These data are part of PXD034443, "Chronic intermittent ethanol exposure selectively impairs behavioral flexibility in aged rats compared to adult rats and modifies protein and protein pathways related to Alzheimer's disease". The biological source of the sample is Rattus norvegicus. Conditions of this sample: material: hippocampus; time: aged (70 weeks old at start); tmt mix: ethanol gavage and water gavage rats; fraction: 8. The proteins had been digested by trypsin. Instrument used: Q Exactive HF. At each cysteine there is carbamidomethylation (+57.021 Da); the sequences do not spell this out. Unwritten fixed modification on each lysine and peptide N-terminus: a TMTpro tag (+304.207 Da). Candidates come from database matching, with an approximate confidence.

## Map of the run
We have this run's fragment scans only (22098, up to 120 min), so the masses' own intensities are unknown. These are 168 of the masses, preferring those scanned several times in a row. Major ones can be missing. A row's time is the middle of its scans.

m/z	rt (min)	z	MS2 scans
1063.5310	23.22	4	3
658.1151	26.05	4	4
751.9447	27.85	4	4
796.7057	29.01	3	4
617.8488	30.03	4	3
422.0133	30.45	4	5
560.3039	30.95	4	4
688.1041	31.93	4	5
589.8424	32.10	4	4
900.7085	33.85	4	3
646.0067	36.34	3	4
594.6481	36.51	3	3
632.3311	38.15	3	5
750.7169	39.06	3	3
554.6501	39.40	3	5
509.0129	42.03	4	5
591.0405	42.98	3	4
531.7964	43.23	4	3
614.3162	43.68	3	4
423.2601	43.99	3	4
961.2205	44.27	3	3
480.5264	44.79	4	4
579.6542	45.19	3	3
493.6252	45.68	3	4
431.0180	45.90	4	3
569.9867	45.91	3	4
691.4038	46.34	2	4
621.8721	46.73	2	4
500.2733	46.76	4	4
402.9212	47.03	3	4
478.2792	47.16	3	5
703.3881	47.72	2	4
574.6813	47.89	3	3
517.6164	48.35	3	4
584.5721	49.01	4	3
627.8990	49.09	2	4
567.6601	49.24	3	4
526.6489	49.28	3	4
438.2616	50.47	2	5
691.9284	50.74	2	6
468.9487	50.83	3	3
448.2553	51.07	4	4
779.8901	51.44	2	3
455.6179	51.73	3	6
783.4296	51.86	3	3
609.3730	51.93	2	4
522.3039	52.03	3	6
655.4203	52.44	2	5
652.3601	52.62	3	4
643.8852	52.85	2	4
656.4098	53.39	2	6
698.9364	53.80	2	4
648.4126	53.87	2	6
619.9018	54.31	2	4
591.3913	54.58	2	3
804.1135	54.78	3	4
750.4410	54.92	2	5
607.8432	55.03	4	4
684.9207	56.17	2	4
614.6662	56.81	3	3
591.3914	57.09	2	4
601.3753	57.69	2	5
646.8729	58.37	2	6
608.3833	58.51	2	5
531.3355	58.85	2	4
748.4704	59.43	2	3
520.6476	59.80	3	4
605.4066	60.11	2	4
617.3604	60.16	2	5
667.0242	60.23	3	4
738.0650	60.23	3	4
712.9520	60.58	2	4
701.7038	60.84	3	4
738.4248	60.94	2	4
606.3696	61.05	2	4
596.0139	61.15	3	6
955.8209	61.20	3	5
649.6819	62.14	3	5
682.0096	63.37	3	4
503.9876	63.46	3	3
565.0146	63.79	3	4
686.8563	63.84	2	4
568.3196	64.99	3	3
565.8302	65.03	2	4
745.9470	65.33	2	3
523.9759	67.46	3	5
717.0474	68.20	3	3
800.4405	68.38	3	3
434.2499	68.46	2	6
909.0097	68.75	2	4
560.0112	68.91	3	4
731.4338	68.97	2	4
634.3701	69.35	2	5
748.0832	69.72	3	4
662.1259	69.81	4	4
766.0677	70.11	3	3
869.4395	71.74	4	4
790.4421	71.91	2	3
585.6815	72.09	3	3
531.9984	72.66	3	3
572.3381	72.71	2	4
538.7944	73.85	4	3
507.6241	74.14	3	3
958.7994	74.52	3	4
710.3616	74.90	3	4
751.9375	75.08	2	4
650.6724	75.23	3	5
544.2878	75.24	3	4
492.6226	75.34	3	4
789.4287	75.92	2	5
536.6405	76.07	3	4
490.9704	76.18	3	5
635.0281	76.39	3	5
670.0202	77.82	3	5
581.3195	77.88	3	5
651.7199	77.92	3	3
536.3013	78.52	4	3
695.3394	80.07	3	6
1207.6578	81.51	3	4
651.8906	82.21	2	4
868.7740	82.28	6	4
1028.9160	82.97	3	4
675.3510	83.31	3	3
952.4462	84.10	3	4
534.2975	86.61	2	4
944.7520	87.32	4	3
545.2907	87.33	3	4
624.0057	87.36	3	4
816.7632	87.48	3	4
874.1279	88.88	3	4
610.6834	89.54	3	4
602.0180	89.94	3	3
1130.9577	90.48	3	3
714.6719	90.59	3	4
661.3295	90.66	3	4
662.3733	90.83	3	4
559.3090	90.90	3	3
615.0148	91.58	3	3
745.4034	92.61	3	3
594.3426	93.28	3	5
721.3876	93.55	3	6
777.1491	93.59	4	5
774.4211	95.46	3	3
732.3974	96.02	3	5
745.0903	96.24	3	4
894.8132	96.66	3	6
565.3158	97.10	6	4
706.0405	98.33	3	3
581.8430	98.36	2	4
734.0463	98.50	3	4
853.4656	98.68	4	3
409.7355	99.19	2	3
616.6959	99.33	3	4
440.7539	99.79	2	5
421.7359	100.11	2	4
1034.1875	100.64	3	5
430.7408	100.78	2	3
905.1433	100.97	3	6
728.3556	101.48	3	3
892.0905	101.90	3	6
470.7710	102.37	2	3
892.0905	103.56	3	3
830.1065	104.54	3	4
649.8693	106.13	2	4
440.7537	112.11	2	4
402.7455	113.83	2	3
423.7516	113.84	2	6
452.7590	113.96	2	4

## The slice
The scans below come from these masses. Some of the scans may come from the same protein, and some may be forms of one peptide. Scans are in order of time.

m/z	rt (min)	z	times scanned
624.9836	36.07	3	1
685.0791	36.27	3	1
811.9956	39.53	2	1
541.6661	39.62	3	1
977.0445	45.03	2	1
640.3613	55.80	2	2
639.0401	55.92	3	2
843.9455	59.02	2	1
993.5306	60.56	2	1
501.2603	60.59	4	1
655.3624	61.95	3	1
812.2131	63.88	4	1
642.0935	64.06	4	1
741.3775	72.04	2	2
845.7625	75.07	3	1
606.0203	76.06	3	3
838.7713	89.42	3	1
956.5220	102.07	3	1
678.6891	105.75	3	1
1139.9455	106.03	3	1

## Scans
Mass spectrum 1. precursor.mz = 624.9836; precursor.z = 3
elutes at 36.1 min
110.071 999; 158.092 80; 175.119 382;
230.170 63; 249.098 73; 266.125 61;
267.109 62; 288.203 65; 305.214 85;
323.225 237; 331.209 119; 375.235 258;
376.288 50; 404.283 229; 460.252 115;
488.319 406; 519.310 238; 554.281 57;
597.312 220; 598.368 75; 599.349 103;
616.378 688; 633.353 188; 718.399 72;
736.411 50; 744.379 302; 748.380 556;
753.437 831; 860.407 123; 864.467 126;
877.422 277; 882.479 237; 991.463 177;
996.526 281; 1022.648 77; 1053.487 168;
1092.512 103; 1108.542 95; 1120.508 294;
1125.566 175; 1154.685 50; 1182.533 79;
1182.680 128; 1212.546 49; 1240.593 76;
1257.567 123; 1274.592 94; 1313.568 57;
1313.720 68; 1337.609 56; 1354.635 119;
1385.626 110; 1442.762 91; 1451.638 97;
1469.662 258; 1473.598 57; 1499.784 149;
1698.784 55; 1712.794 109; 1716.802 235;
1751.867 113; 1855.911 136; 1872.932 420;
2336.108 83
Peptide matches: {"VDNDENEHQLSLR": "confident"}
Ion assignments:
immonium H	110.071
y1-NH3+	158.092
y1+	175.119
int(EH-H2O)	249.098
int(HQ)	266.125
int(EH)	267.109
y2+	288.203
intact tag	305.214
y3+	375.235
a1+	376.288
b1+	404.283
y4+	488.319
b2+	519.310
y9-H2O++	554.281
y5-H2O+	598.368
y5-NH3+	599.349
y5+	616.378
b3+	633.353
y6-NH3+	736.411
b4+	748.380
y6+	753.437
y7-H2O+	864.467
b5+	877.422
y7+	882.479
b6+	991.463
y8+	996.526
a7+	1092.512
y9-NH3+	1108.542
b7+	1120.508
y9+	1125.566
y10+	1240.593
b8+	1257.567
y11-NH3+	1337.609
y11+	1354.635
b9+	1385.626
y12-H2O+	1451.638
y12+	1469.662
parent+	1872.932

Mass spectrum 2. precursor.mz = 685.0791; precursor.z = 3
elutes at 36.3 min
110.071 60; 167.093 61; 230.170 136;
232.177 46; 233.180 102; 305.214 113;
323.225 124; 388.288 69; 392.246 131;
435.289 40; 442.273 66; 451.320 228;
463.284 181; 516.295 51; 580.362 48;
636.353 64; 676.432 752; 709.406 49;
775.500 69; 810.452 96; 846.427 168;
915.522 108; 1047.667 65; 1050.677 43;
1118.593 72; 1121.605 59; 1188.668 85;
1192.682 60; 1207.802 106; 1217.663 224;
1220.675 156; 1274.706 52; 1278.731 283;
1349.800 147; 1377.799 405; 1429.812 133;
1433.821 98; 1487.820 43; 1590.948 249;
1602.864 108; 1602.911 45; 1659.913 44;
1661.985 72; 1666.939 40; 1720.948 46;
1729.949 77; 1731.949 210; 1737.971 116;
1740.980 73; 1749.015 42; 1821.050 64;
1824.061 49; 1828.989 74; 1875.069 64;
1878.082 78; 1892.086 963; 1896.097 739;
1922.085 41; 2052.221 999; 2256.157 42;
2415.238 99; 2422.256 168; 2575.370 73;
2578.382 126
Peptide matches: {"SAPGGGN[Deamidated]KVPQK": "probable"}
Ion assignments:
intact tag	305.214
b1+	392.246
a2+	435.289
y1+	451.320
b2+	463.284
y3+	676.432
y4+	775.500
b7+	846.427
y5+	1207.802
b8+	1278.731
a9+	1349.800
b9+	1377.799
y10+	1590.948
b11+	1602.911
y11+	1661.985

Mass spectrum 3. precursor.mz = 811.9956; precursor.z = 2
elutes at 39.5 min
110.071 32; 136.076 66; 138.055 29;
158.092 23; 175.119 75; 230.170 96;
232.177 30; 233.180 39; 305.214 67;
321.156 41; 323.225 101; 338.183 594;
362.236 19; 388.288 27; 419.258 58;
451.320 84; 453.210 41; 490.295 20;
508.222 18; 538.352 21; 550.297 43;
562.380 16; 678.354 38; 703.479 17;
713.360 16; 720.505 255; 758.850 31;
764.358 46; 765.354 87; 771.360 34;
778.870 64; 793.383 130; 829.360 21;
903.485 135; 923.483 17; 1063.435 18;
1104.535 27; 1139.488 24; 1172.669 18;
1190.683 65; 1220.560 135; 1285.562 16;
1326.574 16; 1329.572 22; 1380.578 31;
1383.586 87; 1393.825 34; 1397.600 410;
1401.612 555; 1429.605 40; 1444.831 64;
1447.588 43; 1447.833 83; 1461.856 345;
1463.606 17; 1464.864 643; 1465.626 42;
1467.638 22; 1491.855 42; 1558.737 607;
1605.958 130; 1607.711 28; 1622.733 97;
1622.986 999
Peptide matches: no confident match

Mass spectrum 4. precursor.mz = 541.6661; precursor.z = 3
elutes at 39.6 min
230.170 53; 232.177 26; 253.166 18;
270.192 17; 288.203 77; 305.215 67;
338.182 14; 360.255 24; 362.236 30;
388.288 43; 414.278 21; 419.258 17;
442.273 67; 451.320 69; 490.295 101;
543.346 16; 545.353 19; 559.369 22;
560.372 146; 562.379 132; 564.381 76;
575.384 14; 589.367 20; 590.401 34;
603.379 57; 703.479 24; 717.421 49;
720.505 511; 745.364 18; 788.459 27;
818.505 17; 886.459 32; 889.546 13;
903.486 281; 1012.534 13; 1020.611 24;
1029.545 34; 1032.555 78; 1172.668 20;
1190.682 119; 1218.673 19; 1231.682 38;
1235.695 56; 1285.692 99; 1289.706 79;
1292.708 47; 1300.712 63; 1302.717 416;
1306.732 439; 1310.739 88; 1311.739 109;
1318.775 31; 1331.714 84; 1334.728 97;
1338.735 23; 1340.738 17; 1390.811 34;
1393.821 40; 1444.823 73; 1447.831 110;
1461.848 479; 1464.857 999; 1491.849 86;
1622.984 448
Peptide matches: {"GQLNADLRK": "confident"}
Ion assignments:
intact tag	305.215
b1+	362.236
y1+	451.320
b2+	490.295
a3+	575.384
y2-NH3+	590.401
b3+	603.379
y3-NH3+	703.479
b4+	717.421
y3+	720.505
b5+	788.459
y4-NH3+	818.505
b6-NH3+	886.459
y5-NH3+	889.546
b6+	903.486
y6+	1020.611
b8+	1172.668
parent+	1622.984

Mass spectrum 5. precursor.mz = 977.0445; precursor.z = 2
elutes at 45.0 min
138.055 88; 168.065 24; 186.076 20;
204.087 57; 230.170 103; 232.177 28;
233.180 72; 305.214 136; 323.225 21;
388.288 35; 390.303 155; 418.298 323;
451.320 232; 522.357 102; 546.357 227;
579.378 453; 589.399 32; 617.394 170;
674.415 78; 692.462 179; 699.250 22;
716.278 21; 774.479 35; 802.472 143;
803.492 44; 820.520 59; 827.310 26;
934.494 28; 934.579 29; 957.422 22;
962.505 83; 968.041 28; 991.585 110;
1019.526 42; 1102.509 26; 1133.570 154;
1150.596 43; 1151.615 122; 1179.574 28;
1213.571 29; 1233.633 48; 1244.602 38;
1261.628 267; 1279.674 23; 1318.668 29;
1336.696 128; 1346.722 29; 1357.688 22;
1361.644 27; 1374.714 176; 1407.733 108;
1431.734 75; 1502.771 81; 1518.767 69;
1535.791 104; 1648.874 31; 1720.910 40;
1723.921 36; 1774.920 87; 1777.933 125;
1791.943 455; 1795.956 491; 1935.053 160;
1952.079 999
Peptide matches: {"IQAGQCGNQIGAK": "possible", "LQAGQCGNQIGAK": "possible"}
The I/L forms fit the peaks equally well.
Ion assignments under the best match:
intact tag	305.214
a1+	390.303
b1+	418.298
y1+	451.320
y2+	522.357
b2+	546.357
y3+	579.378
a3+	589.399
b3+	617.394
b4+	674.415
y4+	692.462
a5+	774.479
b5+	802.472
y5-NH3+	803.492
y5+	820.520
b6+	962.505
parent-H2O++	968.041
y7+	991.585
b7+	1019.526
b8+	1133.570
y8+	1151.615
a9+	1233.633
b9-NH3+	1244.602
b9+	1261.628
y9+	1279.674
y10+	1336.696
a10+	1346.722
b10-NH3+	1357.688
b10+	1374.714
y11+	1407.733
b11+	1431.734
b12+	1502.771
y12-NH3+	1518.767
y12+	1535.791

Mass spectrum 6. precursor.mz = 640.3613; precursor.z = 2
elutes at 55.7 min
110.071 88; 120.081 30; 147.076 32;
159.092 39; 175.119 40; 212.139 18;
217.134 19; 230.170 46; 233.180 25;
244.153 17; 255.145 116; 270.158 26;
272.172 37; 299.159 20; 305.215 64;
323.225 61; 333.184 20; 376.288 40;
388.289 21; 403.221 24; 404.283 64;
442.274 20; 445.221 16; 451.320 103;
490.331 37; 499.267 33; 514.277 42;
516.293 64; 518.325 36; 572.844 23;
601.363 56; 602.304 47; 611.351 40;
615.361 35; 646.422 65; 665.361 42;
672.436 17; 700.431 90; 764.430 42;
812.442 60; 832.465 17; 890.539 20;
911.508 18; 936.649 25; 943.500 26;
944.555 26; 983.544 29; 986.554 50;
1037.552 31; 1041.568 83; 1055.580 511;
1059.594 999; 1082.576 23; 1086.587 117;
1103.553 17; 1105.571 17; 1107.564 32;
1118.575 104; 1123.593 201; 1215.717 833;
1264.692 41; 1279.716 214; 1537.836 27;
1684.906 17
Peptide matches: {"VNM[Oxidation]VPFPR": "probable"}
Ion assignments:
immonium F	120.081
y1+	175.119
y2-NH3+	255.145
y2+	272.172
intact tag	305.215
a1+	376.288
b1+	404.283
a2+	490.331
y4-NH3+	499.267
y4+	516.293
b2+	518.325
b3-CH4SO+	601.363
y5+	615.361
b3+	665.361
b4-CH4SO+	700.431
b4+	764.430
y7-CH4SO+	812.442
b6-CH4SO+	944.555
parent+	1279.716

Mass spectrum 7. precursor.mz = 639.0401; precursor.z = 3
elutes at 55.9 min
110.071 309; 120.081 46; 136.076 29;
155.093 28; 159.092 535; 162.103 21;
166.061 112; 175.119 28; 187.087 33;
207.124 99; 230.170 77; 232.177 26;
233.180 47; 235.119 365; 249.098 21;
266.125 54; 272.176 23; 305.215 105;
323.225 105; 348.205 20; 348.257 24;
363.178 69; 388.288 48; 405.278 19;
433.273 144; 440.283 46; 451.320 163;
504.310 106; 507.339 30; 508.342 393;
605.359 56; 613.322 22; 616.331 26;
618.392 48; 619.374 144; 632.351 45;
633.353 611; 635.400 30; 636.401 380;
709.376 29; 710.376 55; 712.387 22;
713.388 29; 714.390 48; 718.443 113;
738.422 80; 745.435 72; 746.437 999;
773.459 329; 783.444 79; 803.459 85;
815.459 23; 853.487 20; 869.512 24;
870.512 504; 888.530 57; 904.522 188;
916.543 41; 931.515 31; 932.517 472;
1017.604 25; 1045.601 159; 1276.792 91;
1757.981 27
Peptide matches: {"QAELWIPHQGK": "confident"}
Ion assignments:
immonium H	110.071
immonium W	159.092
int(PH-CO)	207.124
int(PH)	235.119
int(HQ)	266.125
intact tag	305.215
int(IPH)	348.205
int(PHQ)	363.178
a1+	405.278
b1+	433.273
y1+	451.320
b2+	504.310
y2+	508.342
a3+	605.359
b3-NH3+	616.331
y3-H2O+	618.392
y3-NH3+	619.374
b3+	633.353
y3+	636.401
a4+	718.443
b4+	746.437
y4+	773.459
y5-NH3+	853.487
y5+	870.512
a5+	904.522
b5+	932.517
a6+	1017.604
b6+	1045.601

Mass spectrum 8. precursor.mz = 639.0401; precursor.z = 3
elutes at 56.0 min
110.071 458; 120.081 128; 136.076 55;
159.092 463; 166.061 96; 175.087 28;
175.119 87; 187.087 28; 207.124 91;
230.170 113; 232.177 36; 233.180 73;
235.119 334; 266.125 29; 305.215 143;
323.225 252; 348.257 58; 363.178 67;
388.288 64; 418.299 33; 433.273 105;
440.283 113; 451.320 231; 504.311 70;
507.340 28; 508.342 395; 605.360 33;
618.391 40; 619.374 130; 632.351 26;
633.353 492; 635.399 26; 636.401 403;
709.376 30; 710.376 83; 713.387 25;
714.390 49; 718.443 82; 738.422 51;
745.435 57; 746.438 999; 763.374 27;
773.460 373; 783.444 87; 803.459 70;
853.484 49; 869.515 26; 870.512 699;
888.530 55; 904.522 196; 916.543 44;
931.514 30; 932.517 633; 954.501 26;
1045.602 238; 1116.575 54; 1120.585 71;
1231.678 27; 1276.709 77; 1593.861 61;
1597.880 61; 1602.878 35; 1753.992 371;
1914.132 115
The same precursor as scan 7 and at about the same time. Shared peaks include scan 7's b4+, b5+, b6+, y1+, y2+, y3+, y4+ and y5+.
Peptide matches: {"QAELWIPHQGK": "confident"}
Ion assignments:
immonium H	110.071
immonium W	159.092
int(PH-CO)	207.124
int(PH)	235.119
int(HQ)	266.125
intact tag	305.215
int(PHQ)	363.178
b1+	433.273
y1+	451.320
b2+	504.311
y2+	508.342
a3+	605.360
y3-H2O+	618.391
y3-NH3+	619.374
b3+	633.353
y3+	636.401
a4+	718.443
b4+	746.438
y4+	773.460
y5-NH3+	853.484
y5+	870.512
a5+	904.522
b5+	932.517
b6+	1045.602

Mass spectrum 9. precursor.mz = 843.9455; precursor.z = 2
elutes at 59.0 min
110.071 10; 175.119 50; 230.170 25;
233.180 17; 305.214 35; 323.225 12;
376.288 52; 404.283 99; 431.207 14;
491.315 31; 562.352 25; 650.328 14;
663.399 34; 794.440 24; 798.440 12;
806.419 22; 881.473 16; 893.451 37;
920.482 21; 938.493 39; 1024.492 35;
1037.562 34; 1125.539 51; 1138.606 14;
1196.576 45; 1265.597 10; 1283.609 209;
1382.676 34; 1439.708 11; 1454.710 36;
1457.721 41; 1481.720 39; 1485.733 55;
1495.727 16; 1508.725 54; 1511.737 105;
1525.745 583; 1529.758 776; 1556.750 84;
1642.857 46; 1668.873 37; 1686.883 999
Peptide matches: {"VSATMSGVTTCLR": "confident"}
Ion assignments:
y1+	175.119
intact tag	305.214
a1+	376.288
b1+	404.283
y3-NH3+	431.207
b2+	491.315
b3+	562.352
y5+	650.328
b4+	663.399
b5+	794.440
y7+	806.419
b6+	881.473
y8+	893.451
b7-H2O+	920.482
b7+	938.493
y9+	1024.492
b8+	1037.562
y10+	1125.539
b9+	1138.606
y11+	1196.576
y12-H2O+	1265.597
y12+	1283.609
parent+	1686.883

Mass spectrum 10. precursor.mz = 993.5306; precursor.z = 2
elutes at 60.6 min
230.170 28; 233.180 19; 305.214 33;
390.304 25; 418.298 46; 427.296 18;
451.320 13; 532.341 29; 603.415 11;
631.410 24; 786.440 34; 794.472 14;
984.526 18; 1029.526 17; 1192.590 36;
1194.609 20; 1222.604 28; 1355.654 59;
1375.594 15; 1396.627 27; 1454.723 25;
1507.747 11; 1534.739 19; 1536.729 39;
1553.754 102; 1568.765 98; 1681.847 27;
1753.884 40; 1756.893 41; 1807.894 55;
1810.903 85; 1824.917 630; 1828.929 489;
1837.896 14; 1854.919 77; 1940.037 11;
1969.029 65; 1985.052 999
Peptide matches: {"INVYYNEAAGNK with a sodium ion in place of a proton (+21.982 Da) (unlocalised)": "possible"}
Ion assignments:
intact tag	305.214
a1+	390.304
b1+	418.298
y1+	451.320
b2+	532.341
a3+	603.415
b3+	631.410
b4+	794.472
parent-H2O++	984.526
y7+	1029.526
y8+	1192.590
a7+	1194.609
b7+	1222.604
y9+	1355.654
y10+	1454.723
y11+	1568.765

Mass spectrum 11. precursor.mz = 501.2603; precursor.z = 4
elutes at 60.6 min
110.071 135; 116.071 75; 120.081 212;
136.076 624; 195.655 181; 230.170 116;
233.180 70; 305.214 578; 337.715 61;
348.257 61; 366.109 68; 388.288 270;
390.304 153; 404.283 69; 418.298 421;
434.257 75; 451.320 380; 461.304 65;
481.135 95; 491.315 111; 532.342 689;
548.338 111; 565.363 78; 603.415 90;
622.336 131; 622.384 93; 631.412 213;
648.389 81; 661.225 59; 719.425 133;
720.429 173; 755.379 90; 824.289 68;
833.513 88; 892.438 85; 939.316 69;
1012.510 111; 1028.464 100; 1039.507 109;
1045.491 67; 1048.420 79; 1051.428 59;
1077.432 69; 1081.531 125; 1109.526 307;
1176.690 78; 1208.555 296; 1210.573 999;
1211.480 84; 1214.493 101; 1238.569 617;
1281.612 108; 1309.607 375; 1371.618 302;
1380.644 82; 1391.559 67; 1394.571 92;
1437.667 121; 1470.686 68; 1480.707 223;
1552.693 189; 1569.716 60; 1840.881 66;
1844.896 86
Peptide matches: {"INVYYNEAAGNK + a calcium ion in place of two protons (+37.947 Da) (site open)": "probable"}
Ion assignments:
immonium Y	136.076
intact tag	305.214
a1+	390.304
b1+	418.298
y1+	451.320
b2+	532.342
y2-NH3+	548.338
y2+	565.363
a3+	603.415
y3+	622.384
b3+	631.412
y7-NH3+	1028.464
y7+	1045.491
y8+	1208.555
a7+	1210.573
b7+	1238.569
a8+	1281.612
b8+	1309.607
y9+	1371.618
b9+	1380.644
b10+	1437.667
y10+	1470.686

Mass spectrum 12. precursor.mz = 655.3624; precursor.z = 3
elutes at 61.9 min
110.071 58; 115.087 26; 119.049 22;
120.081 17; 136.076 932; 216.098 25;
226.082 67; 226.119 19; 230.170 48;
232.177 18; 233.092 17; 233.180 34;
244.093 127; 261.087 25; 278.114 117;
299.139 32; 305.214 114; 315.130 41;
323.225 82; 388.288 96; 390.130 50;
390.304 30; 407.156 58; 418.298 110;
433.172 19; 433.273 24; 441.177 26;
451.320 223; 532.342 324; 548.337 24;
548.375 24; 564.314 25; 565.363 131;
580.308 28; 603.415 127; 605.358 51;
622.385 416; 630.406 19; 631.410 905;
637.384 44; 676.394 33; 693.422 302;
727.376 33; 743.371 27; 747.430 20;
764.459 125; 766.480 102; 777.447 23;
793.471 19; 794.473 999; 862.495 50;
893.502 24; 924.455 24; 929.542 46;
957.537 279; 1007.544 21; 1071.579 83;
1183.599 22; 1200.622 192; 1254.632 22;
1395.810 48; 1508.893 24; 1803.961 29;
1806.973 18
Against scan 11, the neutral mass is about 37.95 Da lighter. Recurring here: scan 11's b1+, b2+, b3+, y1+, y2+ and y3+. Shifted by that mass: scan 11's b7+ to 1200.622, y7+ to 1007.544.
Peptide matches: {"INVYYNEAAGNK": "confident"}
Ion assignments:
immonium Y	136.076
int(NE-CO)	216.098
int(NE-H2O)	226.082
int(NE)	244.093
int(YN)	278.114
intact tag	305.214
int(NEA)	315.130
a1+	390.304
int(YNE)	407.156
b1+	418.298
int(YYN)	441.177
y1+	451.320
b2+	532.342
y2-NH3+	548.337
y2+	565.363
a3+	603.415
y3-NH3+	605.358
y3+	622.385
b3+	631.410
y4-NH3+	676.394
y4+	693.422
y5-NH3+	747.430
y5+	764.459
a4+	766.480
b4-NH3+	777.447
b4+	794.473
y6+	893.502
a5+	929.542
b5+	957.537
y7+	1007.544
b6+	1071.579
b7-NH3+	1183.599
b7+	1200.622
b8-NH3+	1254.632

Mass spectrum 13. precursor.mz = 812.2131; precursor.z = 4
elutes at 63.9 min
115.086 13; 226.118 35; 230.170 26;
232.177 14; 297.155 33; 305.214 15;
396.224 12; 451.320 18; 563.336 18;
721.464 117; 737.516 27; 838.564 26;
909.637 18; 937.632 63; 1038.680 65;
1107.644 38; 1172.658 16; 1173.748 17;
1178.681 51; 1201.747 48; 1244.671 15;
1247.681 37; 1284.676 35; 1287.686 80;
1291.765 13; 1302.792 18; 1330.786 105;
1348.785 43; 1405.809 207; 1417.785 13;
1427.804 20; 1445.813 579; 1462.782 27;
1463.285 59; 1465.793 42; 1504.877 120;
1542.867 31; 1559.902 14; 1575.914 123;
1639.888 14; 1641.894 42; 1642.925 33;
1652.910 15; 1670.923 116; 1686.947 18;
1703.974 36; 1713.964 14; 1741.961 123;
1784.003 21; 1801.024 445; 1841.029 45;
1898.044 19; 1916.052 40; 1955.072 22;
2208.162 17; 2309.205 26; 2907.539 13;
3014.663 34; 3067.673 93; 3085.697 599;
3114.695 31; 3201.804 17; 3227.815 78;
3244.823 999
Peptide matches: {"KTVTYEDPQAVGGLASALDNRK": "confident"}
Ion assignments:
int(PQ)	226.118
int(PQA)	297.155
intact tag	305.214
int(PQAV)	396.224
y1+	451.320
y3+	721.464
b1+	737.516
b2+	838.564
a3+	909.637
b3+	937.632
b4+	1038.680
y7+	1107.644
a5+	1173.748
y8+	1178.681
b5+	1201.747
y9+	1291.765
a6+	1302.792
b6+	1330.786
y10+	1348.785
y11+	1405.809
b7-H2O+	1427.804
b7+	1445.813
y12+	1504.877
b8+	1542.867
y13+	1575.914
a9+	1642.925
b9-H2O+	1652.910
b9+	1670.923
y14-NH3+	1686.947
y14+	1703.974
a10+	1713.964
b10+	1741.961
y15-NH3+	1784.003
y15+	1801.024
b11+	1841.029
b12+	1898.044
y16+	1916.052
b13+	1955.072
y18+	2208.162
y19+	2309.205

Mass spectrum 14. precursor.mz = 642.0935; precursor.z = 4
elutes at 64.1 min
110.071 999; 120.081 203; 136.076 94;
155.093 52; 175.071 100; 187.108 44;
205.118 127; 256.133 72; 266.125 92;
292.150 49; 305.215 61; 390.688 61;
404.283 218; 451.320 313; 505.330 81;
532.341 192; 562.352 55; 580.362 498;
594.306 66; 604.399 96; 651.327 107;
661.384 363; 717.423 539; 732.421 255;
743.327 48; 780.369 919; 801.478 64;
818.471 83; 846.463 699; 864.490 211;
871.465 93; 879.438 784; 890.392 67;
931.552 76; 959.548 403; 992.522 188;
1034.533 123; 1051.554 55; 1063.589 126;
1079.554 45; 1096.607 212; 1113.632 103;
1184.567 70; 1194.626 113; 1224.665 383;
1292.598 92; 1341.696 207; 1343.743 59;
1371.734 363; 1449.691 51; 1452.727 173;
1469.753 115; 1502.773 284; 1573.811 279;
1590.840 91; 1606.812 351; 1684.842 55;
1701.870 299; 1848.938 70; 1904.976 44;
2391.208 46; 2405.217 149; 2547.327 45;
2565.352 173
Peptide matches: {"VQEANIHQFMAQFHEK": "confident"}
Ion assignments:
immonium H	110.071
immonium F	120.081
int(HQ)	266.125
intact tag	305.215
b1+	404.283
y1+	451.320
b2+	532.341
y2-H2O+	562.352
y2+	580.362
b3+	661.384
y3+	717.423
b4+	732.421
a5+	818.471
b5+	846.463
y4+	864.490
a6+	931.552
b6+	959.548
y6+	1063.589
b7+	1096.607
y7+	1194.626
b8+	1224.665
y8+	1341.696
a9+	1343.743
b9+	1371.734
y9-NH3+	1452.727
y9+	1469.753
b10+	1502.773
b11+	1573.811
y10+	1606.812
b12-NH3+	1684.842
b12+	1701.870
b13+	1848.938
y13+	1904.976
parent+	2565.352

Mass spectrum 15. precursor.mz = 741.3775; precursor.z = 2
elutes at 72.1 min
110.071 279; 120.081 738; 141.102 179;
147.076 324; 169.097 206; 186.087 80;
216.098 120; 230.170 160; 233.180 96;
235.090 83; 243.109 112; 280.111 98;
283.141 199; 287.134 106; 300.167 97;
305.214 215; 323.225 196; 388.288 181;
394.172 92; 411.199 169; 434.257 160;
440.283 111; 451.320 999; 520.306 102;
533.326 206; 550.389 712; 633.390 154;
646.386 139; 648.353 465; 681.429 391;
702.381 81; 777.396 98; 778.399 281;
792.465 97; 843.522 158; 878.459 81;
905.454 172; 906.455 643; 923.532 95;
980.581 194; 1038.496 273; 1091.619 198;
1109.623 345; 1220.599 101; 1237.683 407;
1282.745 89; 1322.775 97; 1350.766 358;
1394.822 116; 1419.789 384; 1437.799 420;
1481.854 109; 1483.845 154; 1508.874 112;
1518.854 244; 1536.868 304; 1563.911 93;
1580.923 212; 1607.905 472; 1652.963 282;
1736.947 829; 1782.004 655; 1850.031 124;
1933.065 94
Peptide matches: {"EVDEQMLSVQ": "likely"}
Ion assignments:
y1+	147.076
intact tag	305.214
b1+	434.257
b2+	533.326
b3+	648.353
b4+	777.396
b5+	905.454

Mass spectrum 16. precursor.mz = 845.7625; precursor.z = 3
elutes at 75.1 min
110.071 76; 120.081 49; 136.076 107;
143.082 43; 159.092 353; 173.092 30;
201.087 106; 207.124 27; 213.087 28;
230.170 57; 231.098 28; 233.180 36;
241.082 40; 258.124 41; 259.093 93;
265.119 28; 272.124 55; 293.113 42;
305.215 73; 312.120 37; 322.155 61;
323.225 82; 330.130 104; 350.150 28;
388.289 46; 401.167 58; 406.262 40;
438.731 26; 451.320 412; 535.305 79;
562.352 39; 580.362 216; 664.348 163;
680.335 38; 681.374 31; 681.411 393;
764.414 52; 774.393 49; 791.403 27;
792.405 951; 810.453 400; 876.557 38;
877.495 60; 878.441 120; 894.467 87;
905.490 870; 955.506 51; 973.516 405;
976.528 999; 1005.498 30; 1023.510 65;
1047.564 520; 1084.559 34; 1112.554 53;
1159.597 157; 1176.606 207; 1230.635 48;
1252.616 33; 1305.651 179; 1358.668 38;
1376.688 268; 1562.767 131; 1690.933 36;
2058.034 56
Peptide matches: {"TEEQIAAEEAWYETEK": "confident"}
Ion assignments:
immonium Y	136.076
int(AA)	143.082
immonium W	159.092
int(AE-CO)	173.092
int(AE)	201.087
int(ET-H2O)	213.087
int(ET)	231.098
int(EE-H2O)	241.082
int(AW)	258.124
int(EE)	259.093
int(YE-CO)	265.119
int(AAE)	272.124
int(YE)	293.113
intact tag	305.215
int(AEE-H2O)	312.120
int(WY-CO)	322.155
int(AEE)	330.130
int(WY)	350.150
int(AAEE)	401.167
b1+	406.262
y1+	451.320
b2+	535.305
y2-H2O+	562.352
y2+	580.362
b3+	664.348
y8++	680.335
y3+	681.411
a4+	764.414
b4-H2O+	774.393
b4+	792.405
y4+	810.453
a5+	877.495
b5+	905.490
y5-H2O+	955.506
y5+	973.516
b6+	976.528
b7+	1047.564
y6+	1159.597
b8+	1176.606
y7+	1230.635
b9+	1305.651
b10-H2O+	1358.668
b10+	1376.688
b11+	1562.767

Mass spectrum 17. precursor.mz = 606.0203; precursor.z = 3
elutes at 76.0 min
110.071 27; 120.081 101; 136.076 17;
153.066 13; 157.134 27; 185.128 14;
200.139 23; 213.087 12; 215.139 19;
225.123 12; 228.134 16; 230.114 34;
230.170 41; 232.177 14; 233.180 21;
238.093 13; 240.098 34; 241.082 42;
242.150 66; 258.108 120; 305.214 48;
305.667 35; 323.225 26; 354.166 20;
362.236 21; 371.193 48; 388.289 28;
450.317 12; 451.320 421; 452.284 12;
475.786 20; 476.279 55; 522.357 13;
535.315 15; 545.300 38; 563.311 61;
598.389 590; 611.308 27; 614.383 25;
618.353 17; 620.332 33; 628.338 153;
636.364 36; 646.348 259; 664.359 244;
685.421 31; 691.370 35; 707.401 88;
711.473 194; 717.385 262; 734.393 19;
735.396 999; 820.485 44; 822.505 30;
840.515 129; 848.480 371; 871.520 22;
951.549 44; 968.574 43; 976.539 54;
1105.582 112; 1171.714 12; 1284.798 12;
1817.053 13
Peptide matches: {"GNSTAIQELFK": "confident"}
Ion assignments:
immonium F	120.081
int(AI-CO)	157.134
int(AI)	185.128
int(QE-CO)	230.114
int(QE-H2O)	240.098
int(IQ)	242.150
int(QE)	258.108
intact tag	305.214
b1+	362.236
int(IQE)	371.193
y1+	451.320
y5-H2O++	475.786
b2+	476.279
a3+	535.315
b3-H2O+	545.300
b3+	563.311
y2+	598.389
a4+	636.364
b4-H2O+	646.348
b4+	664.359
a5+	707.401
y3+	711.473
b5-H2O+	717.385
b5+	735.396
a6+	820.485
y4-H2O+	822.505
y4+	840.515
b6+	848.480
y5-NH3+	951.549
y5+	968.574
b7+	976.539
b8+	1105.582

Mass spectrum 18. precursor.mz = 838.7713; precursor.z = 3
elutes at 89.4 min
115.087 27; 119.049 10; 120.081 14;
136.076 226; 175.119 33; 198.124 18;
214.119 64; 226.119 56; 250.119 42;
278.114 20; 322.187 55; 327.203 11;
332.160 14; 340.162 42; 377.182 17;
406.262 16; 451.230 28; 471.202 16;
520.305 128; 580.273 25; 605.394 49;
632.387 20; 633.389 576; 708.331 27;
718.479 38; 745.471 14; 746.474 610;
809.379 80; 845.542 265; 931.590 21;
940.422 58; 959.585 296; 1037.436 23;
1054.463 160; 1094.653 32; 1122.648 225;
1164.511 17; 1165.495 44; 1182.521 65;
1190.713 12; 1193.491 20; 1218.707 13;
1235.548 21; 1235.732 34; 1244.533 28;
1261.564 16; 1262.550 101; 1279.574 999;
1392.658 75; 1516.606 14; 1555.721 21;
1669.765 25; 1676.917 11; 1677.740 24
Peptide matches: {"TNLIVNYLPQNMTQEEFR": "confident"}
Ion assignments:
immonium F	120.081
immonium Y	136.076
y1+	175.119
int(VN)	214.119
y3++	226.119
int(NY-CO)	250.119
int(NY)	278.114
y2+	322.187
int(IVN)	327.203
int(PQN)	340.162
int(VNY)	377.182
b1+	406.262
y3+	451.230
int(PQNM)	471.202
b2+	520.305
y4+	580.273
a3+	605.394
b3+	633.389
y5+	708.331
a4+	718.479
b4+	746.474
y6+	809.379
b5+	845.542
a6+	931.590
y7+	940.422
b6+	959.585
y8-NH3+	1037.436
y8+	1054.463
a7+	1094.653
b7+	1122.648
y9-H2O+	1164.511
y9-NH3+	1165.495
y9+	1182.521
b8-NH3+	1218.707
b8+	1235.732
y10-H2O+	1261.564
y10-NH3+	1262.550
y10+	1279.574
y11+	1392.658
y12+	1555.721
y13+	1669.765

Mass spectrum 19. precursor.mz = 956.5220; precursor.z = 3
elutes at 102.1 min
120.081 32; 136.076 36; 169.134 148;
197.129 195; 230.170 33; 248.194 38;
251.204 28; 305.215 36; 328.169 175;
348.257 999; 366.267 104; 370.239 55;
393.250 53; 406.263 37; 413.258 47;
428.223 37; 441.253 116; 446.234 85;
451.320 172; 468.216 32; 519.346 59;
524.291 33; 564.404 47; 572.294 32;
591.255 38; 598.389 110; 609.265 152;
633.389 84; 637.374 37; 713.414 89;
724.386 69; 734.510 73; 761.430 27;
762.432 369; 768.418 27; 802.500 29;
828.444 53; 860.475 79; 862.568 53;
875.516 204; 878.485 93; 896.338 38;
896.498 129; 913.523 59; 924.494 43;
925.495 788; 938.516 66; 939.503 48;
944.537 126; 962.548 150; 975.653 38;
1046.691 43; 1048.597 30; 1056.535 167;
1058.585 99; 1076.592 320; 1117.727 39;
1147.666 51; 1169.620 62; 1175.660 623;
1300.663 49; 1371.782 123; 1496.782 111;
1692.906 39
Peptide matches: {"TINELSNVPVPVMLMPDDFK": "confident"}
Ion assignments:
immonium F	120.081
int(VP-CO)	169.134
int(VP)	197.129
intact tag	305.215
int(PVM)	328.169
int(VPVP)	393.250
b1+	406.263
int(PVML)	441.253
y1+	451.320
b2+	519.346
int(PVPVM)	524.291
int(PVMLM)	572.294
y2+	598.389
b3+	633.389
int(PVPVML)	637.374
y3+	713.414
b4+	762.432
y4+	828.444
b5+	875.516
y13++	896.498
y5+	925.495
b6-H2O+	944.537
b6+	962.548
a7+	1048.597
y6+	1056.535
b7-H2O+	1058.585
b7+	1076.592
a8+	1147.666
y7+	1169.620
b8+	1175.660
y8+	1300.663
b10+	1371.782
y10+	1496.782
y12+	1692.906

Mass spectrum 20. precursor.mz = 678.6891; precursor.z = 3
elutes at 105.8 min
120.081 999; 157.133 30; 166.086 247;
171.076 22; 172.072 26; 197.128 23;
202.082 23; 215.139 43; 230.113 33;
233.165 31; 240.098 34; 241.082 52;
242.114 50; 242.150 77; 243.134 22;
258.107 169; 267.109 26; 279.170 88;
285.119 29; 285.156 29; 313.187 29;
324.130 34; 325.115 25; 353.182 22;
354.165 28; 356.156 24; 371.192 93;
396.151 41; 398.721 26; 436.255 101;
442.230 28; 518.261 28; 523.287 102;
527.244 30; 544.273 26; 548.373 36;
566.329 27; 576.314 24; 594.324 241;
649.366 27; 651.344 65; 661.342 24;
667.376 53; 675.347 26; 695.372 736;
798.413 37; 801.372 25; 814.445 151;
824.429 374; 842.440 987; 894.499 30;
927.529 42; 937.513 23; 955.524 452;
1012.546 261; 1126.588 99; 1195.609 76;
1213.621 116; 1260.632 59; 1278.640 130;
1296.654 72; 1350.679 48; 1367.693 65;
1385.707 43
Peptide matches: unidentified

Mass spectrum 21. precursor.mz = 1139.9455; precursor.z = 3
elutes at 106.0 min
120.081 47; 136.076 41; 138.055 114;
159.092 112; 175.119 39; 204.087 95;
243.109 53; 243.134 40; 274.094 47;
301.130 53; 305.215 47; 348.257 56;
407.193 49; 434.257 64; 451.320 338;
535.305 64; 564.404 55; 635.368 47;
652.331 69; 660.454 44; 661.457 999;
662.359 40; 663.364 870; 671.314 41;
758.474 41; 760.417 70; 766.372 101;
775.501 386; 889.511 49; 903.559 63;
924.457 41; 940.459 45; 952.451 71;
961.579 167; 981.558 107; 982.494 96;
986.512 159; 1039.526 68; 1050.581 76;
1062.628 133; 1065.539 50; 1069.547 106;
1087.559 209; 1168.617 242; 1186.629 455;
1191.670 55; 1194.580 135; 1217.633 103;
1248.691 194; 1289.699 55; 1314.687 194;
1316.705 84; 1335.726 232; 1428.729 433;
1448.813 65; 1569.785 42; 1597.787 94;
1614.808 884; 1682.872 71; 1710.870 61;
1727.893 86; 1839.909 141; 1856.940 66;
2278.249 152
Peptide matches: {"ETQPPETVQNWIELLSGETWNPLK": "confident"}
Ion assignments:
immonium W	159.092
int(QN)	243.109
int(IE)	243.134
int(NW)	301.130
intact tag	305.215
b1+	434.257
y1+	451.320
b2+	535.305
y2+	564.404
a3+	635.368
int(PPETVQ)	652.331
y3+	661.457
b3+	663.364
y4-NH3+	758.474
b4+	760.417
y4+	775.501
y5+	961.579
b6+	986.512
y6+	1062.628
b7-H2O+	1069.547
b7+	1087.559
b8-H2O+	1168.617
b8+	1186.629
y7+	1191.670
y8+	1248.691
b9+	1314.687
y9+	1335.726
b10+	1428.729
y10+	1448.813
b11-NH3+	1597.787
b11+	1614.808
b12-NH3+	1710.870
b12+	1727.893
b13-NH3+	1839.909
b13+	1856.940

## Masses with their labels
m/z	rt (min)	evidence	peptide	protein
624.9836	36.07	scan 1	VDNDENEHQLSLR	Npm1
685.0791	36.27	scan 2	SAPGGGN[Deamidated]KVPQK	Npm1
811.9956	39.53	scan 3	unknown	-
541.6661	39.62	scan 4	GQLNADLRK	Tubb2a (or a close relative)
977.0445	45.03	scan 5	IQAGQCGNQIGAK (I or L uncertain)	Tubb2a (or a close relative)
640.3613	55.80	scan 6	VNM[Oxidation]VPFPR	Tubb2a (or a close relative)
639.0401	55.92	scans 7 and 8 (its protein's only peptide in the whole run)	QAELWIPHQGK	Tmem94 (rests on one peptide)
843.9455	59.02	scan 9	VSATMSGVTTCLR	Tubb2a (or a close relative)
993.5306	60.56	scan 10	INVYYNEAAGNK + a sodium ion in place of a proton (+21.982 Da) (site open) (only a guess)	Tubb2a, if the peptide is right
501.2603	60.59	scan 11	INVYYNEAAGNK with a calcium ion in place of two protons (+37.947 Da); the site is not settled	Tubb2a
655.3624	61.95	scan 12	INVYYNEAAGNK	Tubb2a
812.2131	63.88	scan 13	KTVTYEDPQAVGGLASALDNRK	Tom1l2
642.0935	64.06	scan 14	VQEANIHQFMAQFHEK	Ube4a
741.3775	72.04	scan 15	EVDEQMLSVQ (uncertain)	a variant or close relative of Tubb2a, if the peptide is right
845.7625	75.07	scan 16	TEEQIAAEEAWYETEK	Myo18a
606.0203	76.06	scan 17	GNSTAIQELFK	Tubb2a (or a close relative)
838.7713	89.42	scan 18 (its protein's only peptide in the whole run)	TNLIVNYLPQNMTQEEFR	Elavl4 (rests on one peptide)
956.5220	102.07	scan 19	TINELSNVPVPVMLMPDDFK	Pip4k2b
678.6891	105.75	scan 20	unknown	-
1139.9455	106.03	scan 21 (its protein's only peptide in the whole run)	ETQPPETVQNWIELLSGETWNPLK	Golph3 (rests on one peptide)

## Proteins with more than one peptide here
- Scans 1 and 2: 2 peptides of Nucleophosmin (Npm1, P13084). These scans cover residues 33-45 and 143-154 of its 292 residues.
- Scans 4, 5, 6, 9, 11, 12 and 17: 6 peptides of Tubulin beta-2A chain (Tubb2a, P85108). These scans cover residues 7-19, 47-58, 229-241, 244-252, 255-262 and 369-379 of its 445 residues. 5 of the peptides could also come from a close relative. Scans 10 and 15 may belong here too.